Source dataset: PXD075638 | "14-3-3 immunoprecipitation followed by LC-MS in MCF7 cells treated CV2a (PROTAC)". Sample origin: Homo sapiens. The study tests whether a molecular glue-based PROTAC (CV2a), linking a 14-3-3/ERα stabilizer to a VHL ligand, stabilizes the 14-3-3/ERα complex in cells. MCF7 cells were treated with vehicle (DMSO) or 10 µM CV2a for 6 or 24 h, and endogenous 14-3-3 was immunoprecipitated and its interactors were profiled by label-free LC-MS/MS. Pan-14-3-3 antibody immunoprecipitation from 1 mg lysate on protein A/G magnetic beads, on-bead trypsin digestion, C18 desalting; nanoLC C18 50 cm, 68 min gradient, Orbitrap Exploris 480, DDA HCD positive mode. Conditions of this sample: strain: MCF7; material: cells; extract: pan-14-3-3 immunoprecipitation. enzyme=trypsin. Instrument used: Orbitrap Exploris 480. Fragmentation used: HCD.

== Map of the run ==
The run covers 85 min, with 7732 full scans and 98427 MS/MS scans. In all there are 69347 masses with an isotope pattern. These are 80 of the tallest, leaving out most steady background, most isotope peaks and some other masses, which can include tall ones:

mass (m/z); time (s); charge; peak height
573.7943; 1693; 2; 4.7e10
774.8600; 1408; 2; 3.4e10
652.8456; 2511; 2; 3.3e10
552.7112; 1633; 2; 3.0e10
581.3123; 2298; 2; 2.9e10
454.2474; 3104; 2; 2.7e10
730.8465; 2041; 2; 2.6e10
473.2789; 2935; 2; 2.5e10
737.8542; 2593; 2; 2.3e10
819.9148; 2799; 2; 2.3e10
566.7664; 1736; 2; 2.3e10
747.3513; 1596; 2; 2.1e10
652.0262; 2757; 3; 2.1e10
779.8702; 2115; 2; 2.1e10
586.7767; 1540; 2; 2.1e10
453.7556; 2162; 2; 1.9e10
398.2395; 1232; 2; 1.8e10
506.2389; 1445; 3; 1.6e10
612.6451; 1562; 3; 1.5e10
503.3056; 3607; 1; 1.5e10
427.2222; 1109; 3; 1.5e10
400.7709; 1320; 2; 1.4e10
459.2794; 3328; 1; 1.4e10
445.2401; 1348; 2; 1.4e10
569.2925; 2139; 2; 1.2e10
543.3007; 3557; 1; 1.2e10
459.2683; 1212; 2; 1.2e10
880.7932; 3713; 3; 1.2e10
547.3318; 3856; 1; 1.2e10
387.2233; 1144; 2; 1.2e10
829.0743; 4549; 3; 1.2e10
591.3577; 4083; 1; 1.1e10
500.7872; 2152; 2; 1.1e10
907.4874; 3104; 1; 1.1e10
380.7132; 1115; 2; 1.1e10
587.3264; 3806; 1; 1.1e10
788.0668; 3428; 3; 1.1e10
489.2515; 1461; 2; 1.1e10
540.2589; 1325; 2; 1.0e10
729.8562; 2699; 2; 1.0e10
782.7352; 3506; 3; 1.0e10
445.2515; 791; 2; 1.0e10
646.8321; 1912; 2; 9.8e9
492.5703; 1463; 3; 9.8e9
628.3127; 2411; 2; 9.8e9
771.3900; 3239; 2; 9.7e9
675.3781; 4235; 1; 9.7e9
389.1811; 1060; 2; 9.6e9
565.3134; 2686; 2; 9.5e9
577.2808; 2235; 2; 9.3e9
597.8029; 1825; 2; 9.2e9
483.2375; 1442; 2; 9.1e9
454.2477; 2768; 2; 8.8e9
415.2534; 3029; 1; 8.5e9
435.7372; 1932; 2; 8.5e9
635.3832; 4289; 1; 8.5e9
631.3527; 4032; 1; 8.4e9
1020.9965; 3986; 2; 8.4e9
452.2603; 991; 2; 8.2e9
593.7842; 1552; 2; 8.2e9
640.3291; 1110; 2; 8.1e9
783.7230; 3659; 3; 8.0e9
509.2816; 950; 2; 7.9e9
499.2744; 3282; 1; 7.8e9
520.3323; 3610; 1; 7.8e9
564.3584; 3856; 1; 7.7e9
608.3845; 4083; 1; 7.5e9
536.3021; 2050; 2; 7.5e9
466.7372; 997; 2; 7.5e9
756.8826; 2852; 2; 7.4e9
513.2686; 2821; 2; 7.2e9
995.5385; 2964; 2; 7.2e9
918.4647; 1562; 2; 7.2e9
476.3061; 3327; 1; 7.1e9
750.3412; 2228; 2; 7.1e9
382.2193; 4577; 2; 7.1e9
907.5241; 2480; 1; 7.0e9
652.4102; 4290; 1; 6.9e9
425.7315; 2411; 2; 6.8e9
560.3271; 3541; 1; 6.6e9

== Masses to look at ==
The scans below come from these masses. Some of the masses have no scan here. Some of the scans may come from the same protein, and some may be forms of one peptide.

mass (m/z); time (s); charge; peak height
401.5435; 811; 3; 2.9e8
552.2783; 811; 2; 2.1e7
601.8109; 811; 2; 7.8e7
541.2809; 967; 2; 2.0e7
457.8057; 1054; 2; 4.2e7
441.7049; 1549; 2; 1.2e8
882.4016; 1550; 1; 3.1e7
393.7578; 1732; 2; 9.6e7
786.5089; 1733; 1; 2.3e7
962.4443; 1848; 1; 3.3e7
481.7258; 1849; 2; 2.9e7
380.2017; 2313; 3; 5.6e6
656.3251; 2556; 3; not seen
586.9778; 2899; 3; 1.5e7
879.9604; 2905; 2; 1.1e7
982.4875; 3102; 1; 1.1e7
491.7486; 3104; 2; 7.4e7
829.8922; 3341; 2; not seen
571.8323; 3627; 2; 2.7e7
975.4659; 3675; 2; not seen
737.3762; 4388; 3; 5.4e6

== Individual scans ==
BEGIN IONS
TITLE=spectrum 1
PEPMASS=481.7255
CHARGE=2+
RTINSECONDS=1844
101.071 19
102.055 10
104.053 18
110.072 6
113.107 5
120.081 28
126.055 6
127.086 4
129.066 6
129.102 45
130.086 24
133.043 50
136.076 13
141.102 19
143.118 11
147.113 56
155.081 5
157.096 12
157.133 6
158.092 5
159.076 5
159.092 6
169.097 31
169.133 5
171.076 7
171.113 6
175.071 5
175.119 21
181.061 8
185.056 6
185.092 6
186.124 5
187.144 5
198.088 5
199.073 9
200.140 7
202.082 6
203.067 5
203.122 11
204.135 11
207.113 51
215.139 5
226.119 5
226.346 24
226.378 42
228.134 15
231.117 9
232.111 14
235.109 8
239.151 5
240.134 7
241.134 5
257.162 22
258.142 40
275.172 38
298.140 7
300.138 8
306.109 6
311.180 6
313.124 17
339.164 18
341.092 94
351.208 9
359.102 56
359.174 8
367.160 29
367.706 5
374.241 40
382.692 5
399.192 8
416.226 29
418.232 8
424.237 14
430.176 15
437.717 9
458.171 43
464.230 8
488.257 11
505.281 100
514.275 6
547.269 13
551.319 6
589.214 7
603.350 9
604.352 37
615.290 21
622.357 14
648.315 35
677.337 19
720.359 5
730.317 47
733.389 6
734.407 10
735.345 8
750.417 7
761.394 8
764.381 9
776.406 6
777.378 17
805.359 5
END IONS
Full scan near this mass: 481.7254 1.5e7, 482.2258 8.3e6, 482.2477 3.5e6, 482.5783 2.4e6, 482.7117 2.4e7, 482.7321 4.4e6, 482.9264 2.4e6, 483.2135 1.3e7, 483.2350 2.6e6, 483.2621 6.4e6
Likeliest peptide: (-17.03)-QSC(+57.02)VMVQK, very high, 99%
Interpreted peaks: 147.113 = y1+, 275.172 = y2+, 374.241 = y3+, 505.281 = y4+, 604.352 = y5+, 764.381 = y6+, 382.692 = y6++, 199.073 = b2+, 359.102 = b3+, 458.171 = b4+, 589.214 = b5+, 129.102 = y1-H2O+, 130.086 = y1-NH3+, 257.162 = y2-H2O+, 258.142 = y2-NH3+, 488.257 = y4-NH3+, 181.061 = b2-H2O+, 341.092 = b3-H2O+, 171.076 = a2+, 430.176 = a4+, 359.174 = int MVQ, 101.071 = Q immonium, 104.053 = M immonium, 133.043 = C(cam) immonium
Another precursor seems to contribute: DSLTMPGSR (2+, m/z 482.23): 175.119 = y1+, 203.067 = b2+, 416.226 = y4+, 547.269 = y5+, 648.315 = y6+, 761.394 = y7+

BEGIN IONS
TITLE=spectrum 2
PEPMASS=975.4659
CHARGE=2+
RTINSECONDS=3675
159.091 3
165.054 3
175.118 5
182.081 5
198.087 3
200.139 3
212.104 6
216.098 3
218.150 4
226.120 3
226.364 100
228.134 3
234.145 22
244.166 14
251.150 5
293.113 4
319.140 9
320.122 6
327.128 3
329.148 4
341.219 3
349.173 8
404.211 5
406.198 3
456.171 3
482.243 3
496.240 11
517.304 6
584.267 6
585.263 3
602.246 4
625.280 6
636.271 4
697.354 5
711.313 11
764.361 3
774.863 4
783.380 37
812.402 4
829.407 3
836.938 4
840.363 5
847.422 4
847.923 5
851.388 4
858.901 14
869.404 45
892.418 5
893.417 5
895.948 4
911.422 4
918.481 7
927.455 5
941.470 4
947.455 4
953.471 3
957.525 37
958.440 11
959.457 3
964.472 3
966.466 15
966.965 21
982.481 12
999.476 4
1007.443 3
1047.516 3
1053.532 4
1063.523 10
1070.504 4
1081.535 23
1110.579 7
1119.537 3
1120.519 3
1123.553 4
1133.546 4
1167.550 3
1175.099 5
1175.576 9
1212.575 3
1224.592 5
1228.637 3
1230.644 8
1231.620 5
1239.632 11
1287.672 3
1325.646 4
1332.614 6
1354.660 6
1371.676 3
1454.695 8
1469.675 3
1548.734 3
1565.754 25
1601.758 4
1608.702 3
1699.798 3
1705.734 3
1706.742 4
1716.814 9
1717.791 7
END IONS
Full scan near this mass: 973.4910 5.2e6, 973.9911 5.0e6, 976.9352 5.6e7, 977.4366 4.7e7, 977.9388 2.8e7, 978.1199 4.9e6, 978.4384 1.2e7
Likeliest peptide: C(+39.99)IKPNDEKLPFEFDSK, moderate, 75%
Interpreted peaks: 234.145 = y2+, 349.173 = y3+, 496.240 = y4+, 625.280 = y5+, 869.404 = y7+, 982.481 = y8+, 1110.579 = y9+, 1239.632 = y10+, 1354.660 = y11+, 1565.754 = y13+, 783.380 = y13++, 847.422 = y14++, 482.243 = b4+, 711.313 = b6+, 840.363 = b7+, 1081.535 = b9+, 1325.646 = b11+, 1454.695 = b12+, 1601.758 = b13+, 1716.814 = b14+, 858.901 = b14++, 851.388 = y7-H2O+, 964.472 = y8-H2O+, 1548.734 = y13-NH3+, 774.863 = y13-NH3++, 1063.523 = b9-H2O+, 1699.798 = b14-NH3+, 893.417 = b15-H2O++, 1053.532 = a9+, 966.466 = parent-H2O++, 966.965 = parent-NH3++, 212.104 = int PN, 327.128 = int PND, 456.171 = int PNDE, 584.267 = int PNDEK, 636.271 = int PFEFD, 697.354 = int PNDEKL, 847.923 = y14++ iso1

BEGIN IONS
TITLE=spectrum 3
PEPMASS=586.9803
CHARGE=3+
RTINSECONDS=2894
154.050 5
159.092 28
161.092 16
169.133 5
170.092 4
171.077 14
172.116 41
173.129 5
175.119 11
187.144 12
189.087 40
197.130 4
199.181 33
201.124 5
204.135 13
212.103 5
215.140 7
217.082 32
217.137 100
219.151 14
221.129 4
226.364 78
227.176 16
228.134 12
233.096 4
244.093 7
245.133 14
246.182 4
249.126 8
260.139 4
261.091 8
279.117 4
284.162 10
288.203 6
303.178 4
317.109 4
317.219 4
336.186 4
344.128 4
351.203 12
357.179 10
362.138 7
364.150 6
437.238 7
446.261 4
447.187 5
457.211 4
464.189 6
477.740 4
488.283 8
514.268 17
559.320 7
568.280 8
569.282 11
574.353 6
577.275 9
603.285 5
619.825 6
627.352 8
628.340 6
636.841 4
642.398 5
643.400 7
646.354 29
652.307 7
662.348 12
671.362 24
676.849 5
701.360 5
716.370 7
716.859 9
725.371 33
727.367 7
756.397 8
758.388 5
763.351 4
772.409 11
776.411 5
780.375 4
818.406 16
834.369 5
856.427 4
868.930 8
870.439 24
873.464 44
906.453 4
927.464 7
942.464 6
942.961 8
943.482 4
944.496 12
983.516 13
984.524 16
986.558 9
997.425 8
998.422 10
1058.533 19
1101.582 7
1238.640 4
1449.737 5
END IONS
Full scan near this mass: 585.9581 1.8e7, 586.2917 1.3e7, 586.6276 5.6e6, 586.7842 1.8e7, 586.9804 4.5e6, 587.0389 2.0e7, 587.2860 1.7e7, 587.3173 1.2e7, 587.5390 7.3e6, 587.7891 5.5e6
Likeliest peptide: LLMETLNATTPHYVR, very high, 99%
Interpreted peaks: 175.119 = y1+, 671.362 = y5+, 336.186 = y5++, 772.409 = y6+, 873.464 = y7+, 437.238 = y7++, 944.496 = y8+, 1058.533 = y9+, 636.841 = y11++, 701.360 = y12++, 227.176 = b2+, 856.427 = y7-NH3+, 927.464 = y8-NH3+, 199.181 = a2+

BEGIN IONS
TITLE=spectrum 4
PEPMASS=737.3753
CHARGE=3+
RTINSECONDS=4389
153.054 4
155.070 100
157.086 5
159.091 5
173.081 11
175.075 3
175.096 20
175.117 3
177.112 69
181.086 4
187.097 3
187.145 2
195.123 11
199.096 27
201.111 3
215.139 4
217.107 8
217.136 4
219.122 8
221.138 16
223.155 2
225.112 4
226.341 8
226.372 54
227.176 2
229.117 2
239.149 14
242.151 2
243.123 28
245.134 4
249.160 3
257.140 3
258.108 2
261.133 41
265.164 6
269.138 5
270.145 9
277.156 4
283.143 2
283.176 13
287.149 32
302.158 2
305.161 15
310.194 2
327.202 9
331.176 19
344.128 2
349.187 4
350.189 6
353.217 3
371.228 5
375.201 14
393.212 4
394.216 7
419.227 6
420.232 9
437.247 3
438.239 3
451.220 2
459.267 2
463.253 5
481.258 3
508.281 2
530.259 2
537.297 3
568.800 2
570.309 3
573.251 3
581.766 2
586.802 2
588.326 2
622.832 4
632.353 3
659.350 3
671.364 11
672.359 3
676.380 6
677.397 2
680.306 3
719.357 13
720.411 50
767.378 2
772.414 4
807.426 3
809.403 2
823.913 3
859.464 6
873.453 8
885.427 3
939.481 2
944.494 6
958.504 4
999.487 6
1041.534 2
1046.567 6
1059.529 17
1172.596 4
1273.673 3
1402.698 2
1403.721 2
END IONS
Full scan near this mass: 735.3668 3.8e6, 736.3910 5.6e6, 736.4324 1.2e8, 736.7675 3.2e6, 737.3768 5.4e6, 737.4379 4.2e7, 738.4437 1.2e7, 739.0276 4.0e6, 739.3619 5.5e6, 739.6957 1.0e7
Against scan 3, the neutral mass is about 451.18 Da heavier. Shared peaks include that scan's y1+, y5+, y6+, y7+ and y8+.
Likeliest peptide: SSLYLLMETLN(+0.98)ATTPHYVR, high, 90%
Interpreted peaks: 175.117 = y1+, 437.247 = y3+, 671.364 = y5+, 772.414 = y6+, 873.453 = y7+, 944.494 = y8+, 1059.529 = y9+, 530.259 = y9++, 1172.596 = y10+, 586.802 = y10++, 1273.673 = y11+, 1402.698 = y12+, 767.378 = y13++, 823.913 = y14++, 175.075 = b2+, 451.220 = b4+, 677.397 = b6+, 420.232 = y3-NH3+, 270.145 = b3-H2O+

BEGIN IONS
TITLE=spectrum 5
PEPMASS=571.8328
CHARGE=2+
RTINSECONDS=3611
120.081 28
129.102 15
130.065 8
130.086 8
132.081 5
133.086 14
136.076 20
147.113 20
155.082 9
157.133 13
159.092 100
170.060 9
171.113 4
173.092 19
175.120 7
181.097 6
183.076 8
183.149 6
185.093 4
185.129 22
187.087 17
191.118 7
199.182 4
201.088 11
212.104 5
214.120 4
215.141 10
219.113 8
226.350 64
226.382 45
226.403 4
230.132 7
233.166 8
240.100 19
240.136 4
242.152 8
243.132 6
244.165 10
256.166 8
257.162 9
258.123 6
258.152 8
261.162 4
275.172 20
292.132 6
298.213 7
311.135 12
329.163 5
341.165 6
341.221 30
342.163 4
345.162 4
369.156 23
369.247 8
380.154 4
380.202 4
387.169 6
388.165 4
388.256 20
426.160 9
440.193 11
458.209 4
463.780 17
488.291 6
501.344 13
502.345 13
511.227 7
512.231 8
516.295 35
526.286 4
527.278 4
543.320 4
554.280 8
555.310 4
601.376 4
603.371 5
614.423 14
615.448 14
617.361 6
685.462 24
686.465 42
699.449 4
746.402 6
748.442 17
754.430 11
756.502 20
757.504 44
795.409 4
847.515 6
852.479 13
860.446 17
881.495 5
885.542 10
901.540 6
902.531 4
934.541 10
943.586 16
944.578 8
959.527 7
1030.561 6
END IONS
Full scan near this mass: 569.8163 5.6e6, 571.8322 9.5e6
Likeliest peptide: EAWAAIIIQK, very high, 99%
Interpreted peaks: 147.113 = y1+, 275.172 = y2+, 388.256 = y3+, 501.344 = y4+, 614.423 = y5+, 685.462 = y6+, 756.502 = y7+, 201.088 = b2+, 387.169 = b3+, 458.209 = b4+, 129.102 = y1-H2O+, 130.086 = y1-NH3+, 257.162 = y2-H2O+, 183.076 = b2-H2O+, 369.156 = b3-H2O+, 440.193 = b4-H2O+, 511.227 = b5-H2O+, 173.092 = a2+, 256.166 = int AAI, 298.213 = int AII, 329.163 = int AWA, 159.092 = W immonium

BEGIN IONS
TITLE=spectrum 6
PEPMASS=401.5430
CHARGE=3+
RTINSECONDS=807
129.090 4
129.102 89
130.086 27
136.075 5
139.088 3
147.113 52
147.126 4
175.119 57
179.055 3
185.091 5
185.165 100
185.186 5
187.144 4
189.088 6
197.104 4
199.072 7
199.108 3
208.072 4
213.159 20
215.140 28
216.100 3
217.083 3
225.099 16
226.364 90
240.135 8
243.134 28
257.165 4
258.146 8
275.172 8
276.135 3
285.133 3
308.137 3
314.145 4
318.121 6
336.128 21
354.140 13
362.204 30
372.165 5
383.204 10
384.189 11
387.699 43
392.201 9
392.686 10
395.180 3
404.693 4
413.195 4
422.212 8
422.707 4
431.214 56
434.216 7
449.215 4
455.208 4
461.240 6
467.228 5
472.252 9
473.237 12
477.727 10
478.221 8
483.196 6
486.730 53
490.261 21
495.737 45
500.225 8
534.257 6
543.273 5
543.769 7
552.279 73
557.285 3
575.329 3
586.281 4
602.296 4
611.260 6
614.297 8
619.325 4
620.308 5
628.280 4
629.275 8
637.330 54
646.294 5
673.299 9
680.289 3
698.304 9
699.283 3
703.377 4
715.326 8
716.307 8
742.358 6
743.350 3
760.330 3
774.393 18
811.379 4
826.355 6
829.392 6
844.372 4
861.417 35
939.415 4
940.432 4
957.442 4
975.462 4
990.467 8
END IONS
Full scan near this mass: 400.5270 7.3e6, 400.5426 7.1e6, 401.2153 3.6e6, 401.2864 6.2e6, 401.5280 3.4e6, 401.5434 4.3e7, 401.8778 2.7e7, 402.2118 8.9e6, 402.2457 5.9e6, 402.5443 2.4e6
Likeliest peptide: VLESHFQSQK, very high, 99%
Interpreted peaks: 147.113 = y1+, 275.172 = y2+, 362.204 = y3+, 490.261 = y4+, 637.330 = y5+, 774.393 = y6+, 387.699 = y6++, 861.417 = y7+, 431.214 = y7++, 990.467 = y8+, 495.737 = y8++, 552.279 = y9++, 213.159 = b2+, 129.102 = y1-H2O+, 130.086 = y1-NH3+, 258.146 = y2-NH3+, 472.252 = y4-H2O+, 473.237 = y4-NH3+, 619.325 = y5-H2O+, 620.308 = y5-NH3+, 422.212 = y7-H2O++, 422.707 = y7-NH3++, 486.730 = y8-H2O++, 543.273 = y9-H2O++, 543.769 = y9-NH3++, 185.165 = a2+, 189.088 = int ES-CO, 197.104 = int SH-CO, 199.072 = int ES-H2O, 215.140 = int LE-CO, 216.100 = int QS, 217.083 = int ES, 225.099 = int SH, 243.134 = int LE, 276.135 = int FQ, 285.133 = int HF, 336.128 = int ESH-H2O, 354.140 = int ESH, 372.165 = int SHF, 413.195 = int HFQ, 467.228 = int LESH, 500.225 = int SHFQ

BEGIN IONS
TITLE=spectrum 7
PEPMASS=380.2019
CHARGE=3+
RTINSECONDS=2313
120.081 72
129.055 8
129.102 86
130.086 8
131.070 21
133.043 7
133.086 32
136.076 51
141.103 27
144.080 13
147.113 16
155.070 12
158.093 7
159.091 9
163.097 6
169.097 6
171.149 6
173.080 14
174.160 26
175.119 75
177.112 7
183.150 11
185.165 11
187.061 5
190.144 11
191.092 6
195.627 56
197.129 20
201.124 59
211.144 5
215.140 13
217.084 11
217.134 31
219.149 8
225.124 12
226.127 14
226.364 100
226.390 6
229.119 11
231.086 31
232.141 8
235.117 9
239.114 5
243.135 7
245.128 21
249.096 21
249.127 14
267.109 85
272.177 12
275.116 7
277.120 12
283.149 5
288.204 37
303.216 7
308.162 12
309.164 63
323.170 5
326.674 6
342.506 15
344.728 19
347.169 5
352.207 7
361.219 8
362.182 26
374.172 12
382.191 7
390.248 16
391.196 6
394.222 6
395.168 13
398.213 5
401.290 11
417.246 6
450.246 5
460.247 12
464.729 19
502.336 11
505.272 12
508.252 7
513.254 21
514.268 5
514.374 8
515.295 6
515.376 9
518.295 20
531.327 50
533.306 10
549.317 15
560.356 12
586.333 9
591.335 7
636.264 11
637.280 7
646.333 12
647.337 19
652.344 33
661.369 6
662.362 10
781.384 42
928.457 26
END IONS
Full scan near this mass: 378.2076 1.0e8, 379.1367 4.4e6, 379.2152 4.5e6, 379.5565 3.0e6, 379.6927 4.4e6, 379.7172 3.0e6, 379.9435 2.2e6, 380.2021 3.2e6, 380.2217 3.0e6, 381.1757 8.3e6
Likeliest peptide: LPFEFDSKR, very high, 99%
Interpreted peaks: 175.119 = y1+, 303.216 = y2+, 390.248 = y3+, 195.627 = y3++, 505.272 = y4+, 652.344 = y5+, 326.674 = y5++, 781.384 = y6+, 391.196 = y6++, 928.457 = y7+, 464.729 = y7++, 513.254 = y8++, 342.506 = y8+++, 211.144 = b2+, 158.093 = y1-NH3+, 382.191 = y6-H2O++, 183.150 = a2+, 374.172 = int PFE, 636.264 = int PFEFD, 120.081 = F immonium

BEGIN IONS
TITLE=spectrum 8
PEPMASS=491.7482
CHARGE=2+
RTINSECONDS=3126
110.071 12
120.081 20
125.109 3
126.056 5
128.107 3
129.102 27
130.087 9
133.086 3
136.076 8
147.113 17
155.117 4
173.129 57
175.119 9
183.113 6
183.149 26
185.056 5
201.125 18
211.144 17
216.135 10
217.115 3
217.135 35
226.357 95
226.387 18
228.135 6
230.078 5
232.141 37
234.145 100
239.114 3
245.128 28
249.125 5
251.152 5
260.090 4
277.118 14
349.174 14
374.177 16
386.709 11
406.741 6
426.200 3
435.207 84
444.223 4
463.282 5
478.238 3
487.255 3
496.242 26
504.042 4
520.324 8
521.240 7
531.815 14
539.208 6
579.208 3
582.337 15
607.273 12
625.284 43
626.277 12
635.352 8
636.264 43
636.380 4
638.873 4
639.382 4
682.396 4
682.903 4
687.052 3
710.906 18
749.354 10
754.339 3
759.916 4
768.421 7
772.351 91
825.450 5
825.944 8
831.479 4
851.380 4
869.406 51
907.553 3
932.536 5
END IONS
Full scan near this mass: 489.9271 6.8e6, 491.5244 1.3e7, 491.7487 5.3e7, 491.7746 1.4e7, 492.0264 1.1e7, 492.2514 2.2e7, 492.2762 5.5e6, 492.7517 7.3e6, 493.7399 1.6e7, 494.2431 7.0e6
Compared with scan 7, this peptide measures about 156.10 Da lighter. Recurring here: scan 7's b2+. Moved by the same mass: scan 7's y2+ to 147.113 (y1+ here), y3+ to 234.145 (y2+ here), y4+ to 349.174 (y3+ here), y5+ to 496.242 (y4+ here), y6+ to 625.284 (y5+ here).
Likeliest peptide: LPFEFDSK, very high, 99%
Interpreted peaks: 147.113 = y1+, 234.145 = y2+, 349.174 = y3+, 496.242 = y4+, 625.284 = y5+, 772.351 = y6+, 869.406 = y7+, 435.207 = y7++, 211.144 = b2+, 487.255 = b4+, 749.354 = b6+, 129.102 = y1-H2O+, 130.087 = y1-NH3+, 216.135 = y2-H2O+, 217.115 = y2-NH3+, 478.238 = y4-H2O+, 607.273 = y5-H2O+, 754.339 = y6-H2O+, 426.200 = y7-H2O++, 183.149 = a2+, 217.135 = int PF-CO, 245.128 = int PF, 249.125 = int FE-CO, 277.118 = int FE, 521.240 = int PFEF, 636.264 = int PFEFD, 120.081 = F immonium

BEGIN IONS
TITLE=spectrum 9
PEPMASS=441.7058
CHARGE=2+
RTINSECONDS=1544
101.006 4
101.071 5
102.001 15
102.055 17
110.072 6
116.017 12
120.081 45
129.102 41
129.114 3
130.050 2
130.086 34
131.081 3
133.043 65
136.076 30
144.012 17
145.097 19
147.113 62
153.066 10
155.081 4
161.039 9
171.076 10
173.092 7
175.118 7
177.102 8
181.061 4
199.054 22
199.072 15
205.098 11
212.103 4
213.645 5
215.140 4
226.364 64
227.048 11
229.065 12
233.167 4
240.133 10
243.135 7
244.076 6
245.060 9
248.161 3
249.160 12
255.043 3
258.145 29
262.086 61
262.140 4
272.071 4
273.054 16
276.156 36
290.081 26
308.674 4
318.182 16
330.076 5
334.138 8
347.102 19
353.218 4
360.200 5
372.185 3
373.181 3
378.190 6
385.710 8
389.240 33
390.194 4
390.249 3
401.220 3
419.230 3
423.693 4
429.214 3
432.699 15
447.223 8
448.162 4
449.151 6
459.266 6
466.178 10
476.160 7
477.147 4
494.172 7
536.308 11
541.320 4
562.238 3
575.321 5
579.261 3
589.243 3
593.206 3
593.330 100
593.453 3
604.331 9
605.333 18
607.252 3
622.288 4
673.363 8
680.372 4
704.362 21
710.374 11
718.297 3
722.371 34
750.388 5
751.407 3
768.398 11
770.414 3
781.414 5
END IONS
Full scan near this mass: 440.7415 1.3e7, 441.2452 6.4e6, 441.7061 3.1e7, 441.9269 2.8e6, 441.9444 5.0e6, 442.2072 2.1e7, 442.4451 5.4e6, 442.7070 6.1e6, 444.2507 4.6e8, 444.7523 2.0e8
Likeliest peptide: C(+57.02)EGFLEK, very high, 99%
Interpreted peaks: 147.113 = y1+, 276.156 = y2+, 389.240 = y3+, 536.308 = y4+, 593.330 = y5+, 722.371 = y6+, 290.081 = b2+, 347.102 = b3+, 494.172 = b4+, 607.252 = b5+, 129.102 = y1-H2O+, 130.086 = y1-NH3+, 258.145 = y2-H2O+, 575.321 = y5-H2O+, 704.362 = y6-H2O+, 272.071 = b2-H2O+, 476.160 = b4-H2O+, 589.243 = b5-H2O+, 133.043 = a1+, 262.086 = a2+, 466.178 = a4+, 579.261 = a5+, 432.699 = parent-H2O++, 177.102 = int GF-CO, 205.098 = int GF, 215.140 = int LE-CO, 243.135 = int LE, 318.182 = int GFL, 334.138 = int EGF, 447.223 = int EGFL, 102.055 = E immonium, 120.081 = F immonium

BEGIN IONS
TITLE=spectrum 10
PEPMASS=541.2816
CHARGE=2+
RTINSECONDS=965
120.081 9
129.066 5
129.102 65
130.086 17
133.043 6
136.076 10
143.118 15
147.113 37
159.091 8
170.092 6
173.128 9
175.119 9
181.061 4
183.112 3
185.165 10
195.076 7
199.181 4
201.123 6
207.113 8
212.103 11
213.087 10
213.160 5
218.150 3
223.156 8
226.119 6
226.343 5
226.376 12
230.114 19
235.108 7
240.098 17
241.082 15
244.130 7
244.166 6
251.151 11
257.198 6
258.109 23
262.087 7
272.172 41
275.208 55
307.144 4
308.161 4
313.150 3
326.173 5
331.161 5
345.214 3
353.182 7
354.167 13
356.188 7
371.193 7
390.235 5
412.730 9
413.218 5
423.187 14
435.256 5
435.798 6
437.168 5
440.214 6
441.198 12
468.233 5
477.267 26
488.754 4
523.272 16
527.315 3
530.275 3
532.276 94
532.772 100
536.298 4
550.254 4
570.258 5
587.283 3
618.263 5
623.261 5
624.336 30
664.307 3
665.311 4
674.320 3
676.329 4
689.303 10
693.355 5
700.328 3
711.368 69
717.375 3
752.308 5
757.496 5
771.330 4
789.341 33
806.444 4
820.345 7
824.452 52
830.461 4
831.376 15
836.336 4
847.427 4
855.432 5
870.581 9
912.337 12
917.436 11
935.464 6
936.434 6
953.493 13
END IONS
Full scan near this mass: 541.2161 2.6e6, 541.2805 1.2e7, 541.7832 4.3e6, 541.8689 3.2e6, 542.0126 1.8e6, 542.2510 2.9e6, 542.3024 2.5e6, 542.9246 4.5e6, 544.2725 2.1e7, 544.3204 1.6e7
Likeliest peptide: QELSFSDKK, very high, 99%
Interpreted peaks: 147.113 = y1+, 275.208 = y2+, 390.235 = y3+, 477.267 = y4+, 624.336 = y5+, 711.368 = y6+, 356.188 = y6++, 824.452 = y7+, 412.730 = y7++, 953.493 = y8+, 258.109 = b2+, 371.193 = b3+, 129.102 = y1-H2O+, 130.086 = y1-NH3+, 257.198 = y2-H2O+, 693.355 = y6-H2O+, 806.444 = y7-H2O+, 240.098 = b2-H2O+, 241.082 = b2-NH3+, 353.182 = b3-H2O+, 354.167 = b3-NH3+, 440.214 = b4-H2O+, 441.198 = b4-NH3+, 587.283 = b5-H2O+, 674.320 = b6-H2O+, 789.341 = b7-H2O+, 917.436 = b8-H2O+, 230.114 = a2+, 532.276 = parent-H2O++, 532.772 = parent-NH3++, 173.128 = int LS-CO, 183.112 = int LS-H2O, 201.123 = int LS, 207.113 = int SF-CO, 235.108 = int SF, 244.130 = int DK, 313.150 = int SDK-H2O, 331.161 = int SDK, 437.168 = int SFSD, 120.081 = F immonium

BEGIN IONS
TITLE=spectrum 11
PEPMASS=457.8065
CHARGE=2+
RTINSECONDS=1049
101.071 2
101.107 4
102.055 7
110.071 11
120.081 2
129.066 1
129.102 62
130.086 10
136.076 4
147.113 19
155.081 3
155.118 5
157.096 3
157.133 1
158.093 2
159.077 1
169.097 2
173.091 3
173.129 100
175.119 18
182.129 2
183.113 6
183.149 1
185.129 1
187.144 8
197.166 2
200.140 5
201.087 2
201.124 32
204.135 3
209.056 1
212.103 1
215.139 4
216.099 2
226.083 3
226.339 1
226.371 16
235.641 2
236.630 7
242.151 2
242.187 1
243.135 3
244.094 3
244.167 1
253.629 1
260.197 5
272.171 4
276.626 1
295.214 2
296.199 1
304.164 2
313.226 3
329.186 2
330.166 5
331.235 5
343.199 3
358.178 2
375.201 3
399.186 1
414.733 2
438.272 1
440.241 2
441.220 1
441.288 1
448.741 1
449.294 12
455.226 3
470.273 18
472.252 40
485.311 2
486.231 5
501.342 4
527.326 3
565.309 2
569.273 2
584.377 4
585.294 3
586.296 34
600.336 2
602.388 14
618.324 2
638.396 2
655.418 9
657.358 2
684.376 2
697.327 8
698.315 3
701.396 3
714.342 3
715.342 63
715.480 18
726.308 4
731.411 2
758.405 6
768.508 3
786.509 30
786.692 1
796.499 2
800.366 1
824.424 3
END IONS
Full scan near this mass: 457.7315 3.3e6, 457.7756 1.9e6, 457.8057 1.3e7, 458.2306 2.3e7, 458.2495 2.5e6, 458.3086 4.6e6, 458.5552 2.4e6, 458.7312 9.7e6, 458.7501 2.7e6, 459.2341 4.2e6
Likeliest peptide: KAITAVALK, very high, 99%
Interpreted peaks: 147.113 = y1+, 260.197 = y2+, 331.235 = y3+, 501.342 = y5+, 602.388 = y6+, 715.480 = y7+, 786.509 = y8+, 200.140 = b2+, 313.226 = b3+, 485.311 = b5+, 584.377 = b6+, 655.418 = b7+, 768.508 = b8+, 129.102 = y1-H2O+, 130.086 = y1-NH3+, 242.187 = y2-H2O+, 182.129 = b2-H2O+, 183.113 = b2-NH3+, 295.214 = b3-H2O+, 296.199 = b3-NH3+, 638.396 = b7-NH3+, 101.107 = a1+, 449.294 = parent-NH3++, 242.151 = int AVA, 343.199 = int TAVA
Another precursor seems to contribute: SLENPAER (2+, m/z 458.23): 175.119 = y1+, 201.124 = b2+, 304.164 = y2+, 330.166 = b3+, 375.201 = y3+, 472.252 = y4+, 586.296 = y5+, 715.342 = y6+

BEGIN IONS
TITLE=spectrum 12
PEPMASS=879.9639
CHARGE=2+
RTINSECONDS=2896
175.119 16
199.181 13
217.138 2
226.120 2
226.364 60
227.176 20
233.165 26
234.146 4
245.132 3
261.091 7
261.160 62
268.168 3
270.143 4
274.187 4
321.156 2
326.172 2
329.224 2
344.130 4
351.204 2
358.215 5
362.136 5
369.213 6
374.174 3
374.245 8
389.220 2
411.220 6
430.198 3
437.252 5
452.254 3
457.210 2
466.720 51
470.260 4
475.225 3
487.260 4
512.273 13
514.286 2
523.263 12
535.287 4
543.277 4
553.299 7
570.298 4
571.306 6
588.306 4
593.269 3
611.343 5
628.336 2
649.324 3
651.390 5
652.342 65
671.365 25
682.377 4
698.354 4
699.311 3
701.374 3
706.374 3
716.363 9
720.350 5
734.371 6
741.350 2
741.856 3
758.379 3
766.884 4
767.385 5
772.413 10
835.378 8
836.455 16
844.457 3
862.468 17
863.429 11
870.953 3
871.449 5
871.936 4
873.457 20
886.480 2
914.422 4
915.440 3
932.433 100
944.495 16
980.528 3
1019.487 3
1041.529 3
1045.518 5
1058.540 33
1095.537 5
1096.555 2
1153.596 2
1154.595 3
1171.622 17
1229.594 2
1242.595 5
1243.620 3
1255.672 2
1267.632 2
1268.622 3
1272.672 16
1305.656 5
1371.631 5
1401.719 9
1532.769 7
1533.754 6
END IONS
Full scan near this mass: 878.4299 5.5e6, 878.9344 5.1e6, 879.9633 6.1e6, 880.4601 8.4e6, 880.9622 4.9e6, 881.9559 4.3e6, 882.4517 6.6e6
The same neutral mass as scan 3, at another charge and at about the same time. The peaks in common include scan 3's b2+, y1+, y5+, y6+, y7+, y8+ and y9+.
Likeliest peptide: LLMETLNATTPHYVR, very high, 99%
Interpreted peaks: 175.119 = y1+, 274.187 = y2+, 437.252 = y3+, 671.365 = y5+, 772.413 = y6+, 873.457 = y7+, 944.495 = y8+, 1058.540 = y9+, 1171.622 = y10+, 1272.672 = y11+, 1401.719 = y12+, 1532.769 = y13+, 766.884 = y13++, 227.176 = b2+, 358.215 = b3+, 487.260 = b4+, 588.306 = b5+, 886.480 = b8+, 1154.595 = y10-NH3+, 570.298 = b5-H2O+, 1305.656 = b12-NH3+, 734.371 = b13-H2O++, 199.181 = a2+, 870.953 = parent-H2O++, 871.449 = parent-NH3++, 344.130 = int MET-H2O, 362.136 = int MET, 374.174 = int LME, 475.225 = int LMET, 767.385 = y13++ iso1

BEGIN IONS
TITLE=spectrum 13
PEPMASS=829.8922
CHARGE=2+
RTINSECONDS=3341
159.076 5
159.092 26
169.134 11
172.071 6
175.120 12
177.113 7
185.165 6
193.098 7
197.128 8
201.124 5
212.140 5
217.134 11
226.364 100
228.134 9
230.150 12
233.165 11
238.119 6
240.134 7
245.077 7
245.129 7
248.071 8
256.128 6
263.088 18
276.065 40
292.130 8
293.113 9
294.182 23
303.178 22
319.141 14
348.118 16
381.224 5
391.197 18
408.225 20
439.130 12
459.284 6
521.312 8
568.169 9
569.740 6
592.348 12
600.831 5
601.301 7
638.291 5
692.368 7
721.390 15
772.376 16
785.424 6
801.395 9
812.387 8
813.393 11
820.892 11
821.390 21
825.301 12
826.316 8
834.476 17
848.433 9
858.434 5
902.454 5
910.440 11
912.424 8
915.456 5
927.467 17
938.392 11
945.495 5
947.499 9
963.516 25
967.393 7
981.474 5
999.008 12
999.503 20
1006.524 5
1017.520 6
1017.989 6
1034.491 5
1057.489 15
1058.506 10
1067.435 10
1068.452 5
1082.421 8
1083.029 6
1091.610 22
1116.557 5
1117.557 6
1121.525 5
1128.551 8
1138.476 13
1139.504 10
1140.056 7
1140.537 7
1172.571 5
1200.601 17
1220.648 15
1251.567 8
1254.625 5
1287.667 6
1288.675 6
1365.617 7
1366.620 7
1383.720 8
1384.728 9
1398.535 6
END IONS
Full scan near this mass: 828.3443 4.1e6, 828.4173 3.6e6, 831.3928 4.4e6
Likeliest peptide: DC(+57.02)YEKEIEALNFK, very high, 99%
Interpreted peaks: 294.182 = y2+, 408.225 = y3+, 521.312 = y4+, 592.348 = y5+, 721.390 = y6+, 834.476 = y7+, 963.516 = y8+, 1091.610 = y9+, 1220.648 = y10+, 1383.720 = y11+, 692.368 = y11++, 772.376 = y12++, 276.065 = b2+, 439.130 = b3+, 568.169 = b4+, 825.301 = b6+, 938.392 = b7+, 1067.435 = b8+, 1138.476 = b9+, 569.740 = b9++, 1251.567 = b10+, 1365.617 = b11+, 391.197 = y3-NH3+, 945.495 = y8-H2O+, 248.071 = a2+, 820.892 = parent-H2O++, 821.390 = parent-NH3++, 1366.620 = b11+ iso1, 1384.728 = y11+ iso1

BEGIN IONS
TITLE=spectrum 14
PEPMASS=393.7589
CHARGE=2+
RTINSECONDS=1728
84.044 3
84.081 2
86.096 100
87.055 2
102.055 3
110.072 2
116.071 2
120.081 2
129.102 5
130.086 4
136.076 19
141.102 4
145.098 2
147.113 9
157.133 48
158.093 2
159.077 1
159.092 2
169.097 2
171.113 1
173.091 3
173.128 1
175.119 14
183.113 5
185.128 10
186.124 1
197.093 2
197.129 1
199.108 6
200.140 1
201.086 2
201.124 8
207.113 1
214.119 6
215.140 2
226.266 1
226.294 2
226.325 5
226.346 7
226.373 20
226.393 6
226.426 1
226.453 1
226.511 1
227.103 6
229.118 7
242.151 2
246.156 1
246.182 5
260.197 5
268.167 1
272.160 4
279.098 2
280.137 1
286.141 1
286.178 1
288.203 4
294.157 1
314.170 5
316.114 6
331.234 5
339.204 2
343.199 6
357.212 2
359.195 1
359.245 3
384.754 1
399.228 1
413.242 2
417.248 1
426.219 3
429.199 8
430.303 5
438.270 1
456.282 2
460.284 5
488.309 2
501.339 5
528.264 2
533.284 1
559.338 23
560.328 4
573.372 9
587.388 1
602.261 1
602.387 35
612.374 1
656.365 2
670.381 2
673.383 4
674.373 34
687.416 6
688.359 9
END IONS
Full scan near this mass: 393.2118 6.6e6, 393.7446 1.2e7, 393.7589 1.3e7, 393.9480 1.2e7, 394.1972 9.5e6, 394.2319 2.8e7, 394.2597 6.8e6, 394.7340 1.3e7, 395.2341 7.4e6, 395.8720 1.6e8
Relative to scan 11, this peptide measures about 128.10 Da lighter. Shared peaks include scan 11's y1+, y2+, y3+, y5+ and y6+. Shifted by that mass: that scan's b3+ to 185.128 (b2+ here), b5+ to 357.212 (b4+ here), b6+ to 456.282 (b5+ here).
Likeliest peptide: AITAVALK, very high, 98%
Interpreted peaks: 147.113 = y1+, 260.197 = y2+, 331.234 = y3+, 430.303 = y4+, 501.339 = y5+, 602.387 = y6+, 185.128 = b2+, 286.178 = b3+, 357.212 = b4+, 456.282 = b5+, 129.102 = y1-H2O+, 130.086 = y1-NH3+, 268.167 = b3-H2O+, 339.204 = b4-H2O+, 438.270 = b5-H2O+, 157.133 = a2+, 384.754 = parent-H2O++, 145.098 = int TA-CO, 171.113 = int AV, 173.091 = int TA, 197.129 = int IT-H2O, 215.140 = int IT, 242.151 = int AVA, 272.160 = int TAV, 343.199 = int TAVA, 84.081 = K-NH3 immonium, 86.096 = L/I immonium

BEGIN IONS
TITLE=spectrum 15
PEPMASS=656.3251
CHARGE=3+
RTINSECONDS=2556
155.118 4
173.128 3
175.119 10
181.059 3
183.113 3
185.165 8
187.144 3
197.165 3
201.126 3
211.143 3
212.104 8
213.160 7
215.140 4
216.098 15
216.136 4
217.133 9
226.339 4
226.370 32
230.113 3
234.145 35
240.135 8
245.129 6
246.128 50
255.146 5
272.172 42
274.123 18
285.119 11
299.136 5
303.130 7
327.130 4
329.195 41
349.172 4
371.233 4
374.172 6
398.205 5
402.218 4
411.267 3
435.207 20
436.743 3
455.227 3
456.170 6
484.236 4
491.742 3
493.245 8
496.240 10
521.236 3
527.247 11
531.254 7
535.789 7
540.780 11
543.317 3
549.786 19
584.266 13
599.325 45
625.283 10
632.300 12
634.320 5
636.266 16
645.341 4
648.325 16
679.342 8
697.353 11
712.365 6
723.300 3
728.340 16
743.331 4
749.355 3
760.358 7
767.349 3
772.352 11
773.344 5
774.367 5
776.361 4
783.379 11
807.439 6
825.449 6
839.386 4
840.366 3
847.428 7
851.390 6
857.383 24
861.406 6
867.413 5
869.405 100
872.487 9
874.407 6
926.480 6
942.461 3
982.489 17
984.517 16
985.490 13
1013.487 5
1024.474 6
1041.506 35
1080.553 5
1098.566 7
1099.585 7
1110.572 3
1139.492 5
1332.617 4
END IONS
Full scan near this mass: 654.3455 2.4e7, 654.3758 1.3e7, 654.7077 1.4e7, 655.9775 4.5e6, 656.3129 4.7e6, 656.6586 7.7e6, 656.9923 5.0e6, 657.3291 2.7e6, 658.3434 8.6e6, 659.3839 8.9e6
Compared with scan 8, this peptide measures about 984.47 Da heavier. Shared peaks include scan 8's y2+, y3+, y4+, y5+, y6+, y7+ and y7++.
Likeliest peptide: C(+57.02)IKPNDEKLPFEFDSK, very high, 99%
Interpreted peaks: 234.145 = y2+, 349.172 = y3+, 496.240 = y4+, 625.283 = y5+, 772.352 = y6+, 869.405 = y7+, 435.207 = y7++, 982.489 = y8+, 783.379 = y13++, 847.428 = y14++, 274.123 = b2+, 402.218 = b3+, 728.340 = b6+, 857.383 = b7+, 493.245 = b8++, 1098.566 = b9+, 549.786 = b9++, 867.413 = b14++, 216.136 = y2-H2O+, 851.390 = y7-H2O+, 774.367 = y13-H2O++, 484.236 = b8-H2O++, 1080.553 = b9-H2O+, 540.780 = b9-H2O++, 246.128 = a2+, 211.143 = int LP, 212.104 = int PN, 217.133 = int PF-CO, 245.129 = int PF, 327.130 = int PND, 371.233 = int EKL, 374.172 = int PFE, 455.227 = int KPND, 456.170 = int PNDE, 584.266 = int PNDEK, 636.266 = int PFEFD, 697.353 = int PNDEKL, 723.300 = int PFEFDS

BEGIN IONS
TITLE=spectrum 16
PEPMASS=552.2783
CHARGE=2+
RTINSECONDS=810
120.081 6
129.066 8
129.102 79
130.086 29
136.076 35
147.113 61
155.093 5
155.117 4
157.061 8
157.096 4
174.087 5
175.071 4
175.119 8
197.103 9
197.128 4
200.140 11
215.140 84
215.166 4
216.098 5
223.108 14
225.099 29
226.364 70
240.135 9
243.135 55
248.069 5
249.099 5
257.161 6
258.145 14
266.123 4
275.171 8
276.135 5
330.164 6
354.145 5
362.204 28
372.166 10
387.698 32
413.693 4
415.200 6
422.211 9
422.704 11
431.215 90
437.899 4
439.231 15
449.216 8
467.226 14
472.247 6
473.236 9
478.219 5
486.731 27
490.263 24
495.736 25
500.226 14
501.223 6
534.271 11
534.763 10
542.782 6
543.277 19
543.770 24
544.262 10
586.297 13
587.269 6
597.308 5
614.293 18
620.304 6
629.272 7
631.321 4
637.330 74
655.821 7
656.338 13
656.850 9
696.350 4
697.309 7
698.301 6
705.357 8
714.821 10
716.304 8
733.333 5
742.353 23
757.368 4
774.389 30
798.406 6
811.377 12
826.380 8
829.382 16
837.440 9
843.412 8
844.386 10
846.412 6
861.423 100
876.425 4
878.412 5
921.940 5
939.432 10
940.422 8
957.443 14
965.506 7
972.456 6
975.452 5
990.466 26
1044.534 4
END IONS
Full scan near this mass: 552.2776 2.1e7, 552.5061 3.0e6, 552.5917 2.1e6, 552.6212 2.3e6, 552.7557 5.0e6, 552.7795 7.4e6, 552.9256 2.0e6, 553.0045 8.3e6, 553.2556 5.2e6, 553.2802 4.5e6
Compared with scan 6, the neutral mass is about 99.07 Da lighter. The two peak together, so the shorter may have broken off the longer in the ion source. Recurring here: scan 6's y4+, y5+, y6+, y6++, y7+, y7++, y8+ and y8++.
Likeliest peptide: LESHFQSQK, very high, 99%
Interpreted peaks: 147.113 = y1+, 275.171 = y2+, 362.204 = y3+, 490.263 = y4+, 637.330 = y5+, 774.389 = y6+, 387.698 = y6++, 861.423 = y7+, 431.215 = y7++, 990.466 = y8+, 495.736 = y8++, 243.135 = b2+, 330.164 = b3+, 467.226 = b4+, 614.293 = b5+, 742.353 = b6+, 829.382 = b7+, 415.200 = b7++, 957.443 = b8+, 129.102 = y1-H2O+, 130.086 = y1-NH3+, 257.161 = y2-H2O+, 258.145 = y2-NH3+, 472.247 = y4-H2O+, 473.236 = y4-NH3+, 620.304 = y5-NH3+, 757.368 = y6-NH3+, 843.412 = y7-H2O+, 422.211 = y7-H2O++, 422.704 = y7-NH3++, 972.456 = y8-H2O+, 486.731 = y8-H2O++, 449.216 = b4-H2O+, 811.377 = b7-H2O+, 939.432 = b8-H2O+, 940.422 = b8-NH3+, 215.140 = a2+, 439.231 = a4+, 586.297 = a5+, 543.277 = parent-H2O++, 543.770 = parent-NH3++, 197.103 = int SH-CO, 216.098 = int QS, 225.099 = int SH, 276.135 = int FQ, 372.166 = int SHF, 500.226 = int SHFQ, 120.081 = F immonium

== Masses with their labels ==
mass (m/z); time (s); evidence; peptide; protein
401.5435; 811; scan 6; VLESHFQSQK; MYO5C
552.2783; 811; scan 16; LESHFQSQK; MYO5C
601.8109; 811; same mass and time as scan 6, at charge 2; VLESHFQSQK; MYO5C
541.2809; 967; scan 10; QELSFSDKK; MYO5C
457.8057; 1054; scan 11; KAITAVALK; MYO5C
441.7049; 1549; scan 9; C(+57.02)EGFLEK; MYO5C (or a close relative)
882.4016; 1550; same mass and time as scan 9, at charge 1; C(+57.02)EGFLEK; MYO5C (or a close relative)
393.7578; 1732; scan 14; AITAVALK; MYO5C (or a close relative)
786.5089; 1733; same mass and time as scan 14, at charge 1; AITAVALK; MYO5C (or a close relative)
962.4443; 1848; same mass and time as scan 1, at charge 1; (-17.03)-QSC(+57.02)VMVQK; MYO5C
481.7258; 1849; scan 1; (-17.03)-QSC(+57.02)VMVQK; MYO5C
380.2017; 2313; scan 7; LPFEFDSKR; MYO5C
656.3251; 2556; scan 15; C(+57.02)IKPNDEKLPFEFDSK; MYO5C
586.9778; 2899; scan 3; LLMETLNATTPHYVR; MYO5C (or a close relative)
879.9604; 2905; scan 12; LLMETLNATTPHYVR; MYO5C (or a close relative)
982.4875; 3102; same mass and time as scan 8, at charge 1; LPFEFDSK; MYO5C
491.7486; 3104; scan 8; LPFEFDSK; MYO5C
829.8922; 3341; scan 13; DC(+57.02)YEKEIEALNFK; MYO5C
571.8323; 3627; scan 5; EAWAAIIIQK; MYO5C
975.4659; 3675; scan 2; C(+39.99)IKPNDEKLPFEFDSK (uncertain); MYO5C, if the peptide is right
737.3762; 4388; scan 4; SSLYLLMETLN(+0.98)ATTPHYVR; MYO5C

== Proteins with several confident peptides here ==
- Scans 1, 3, 4, 5, 6, 7, 8, 9, 10, 11, 12, 13, 14, 15 and 16: 14 peptides of Unconventional myosin-Vc (MYO5C, Q9NQX4). These scans cover residues 559-565, 630-665, 706-714, 758-765, 798-816 and 1150-1172 of its 1742 residues. 3 of the peptides could also come from a close relative. Scan 2 may belong here too.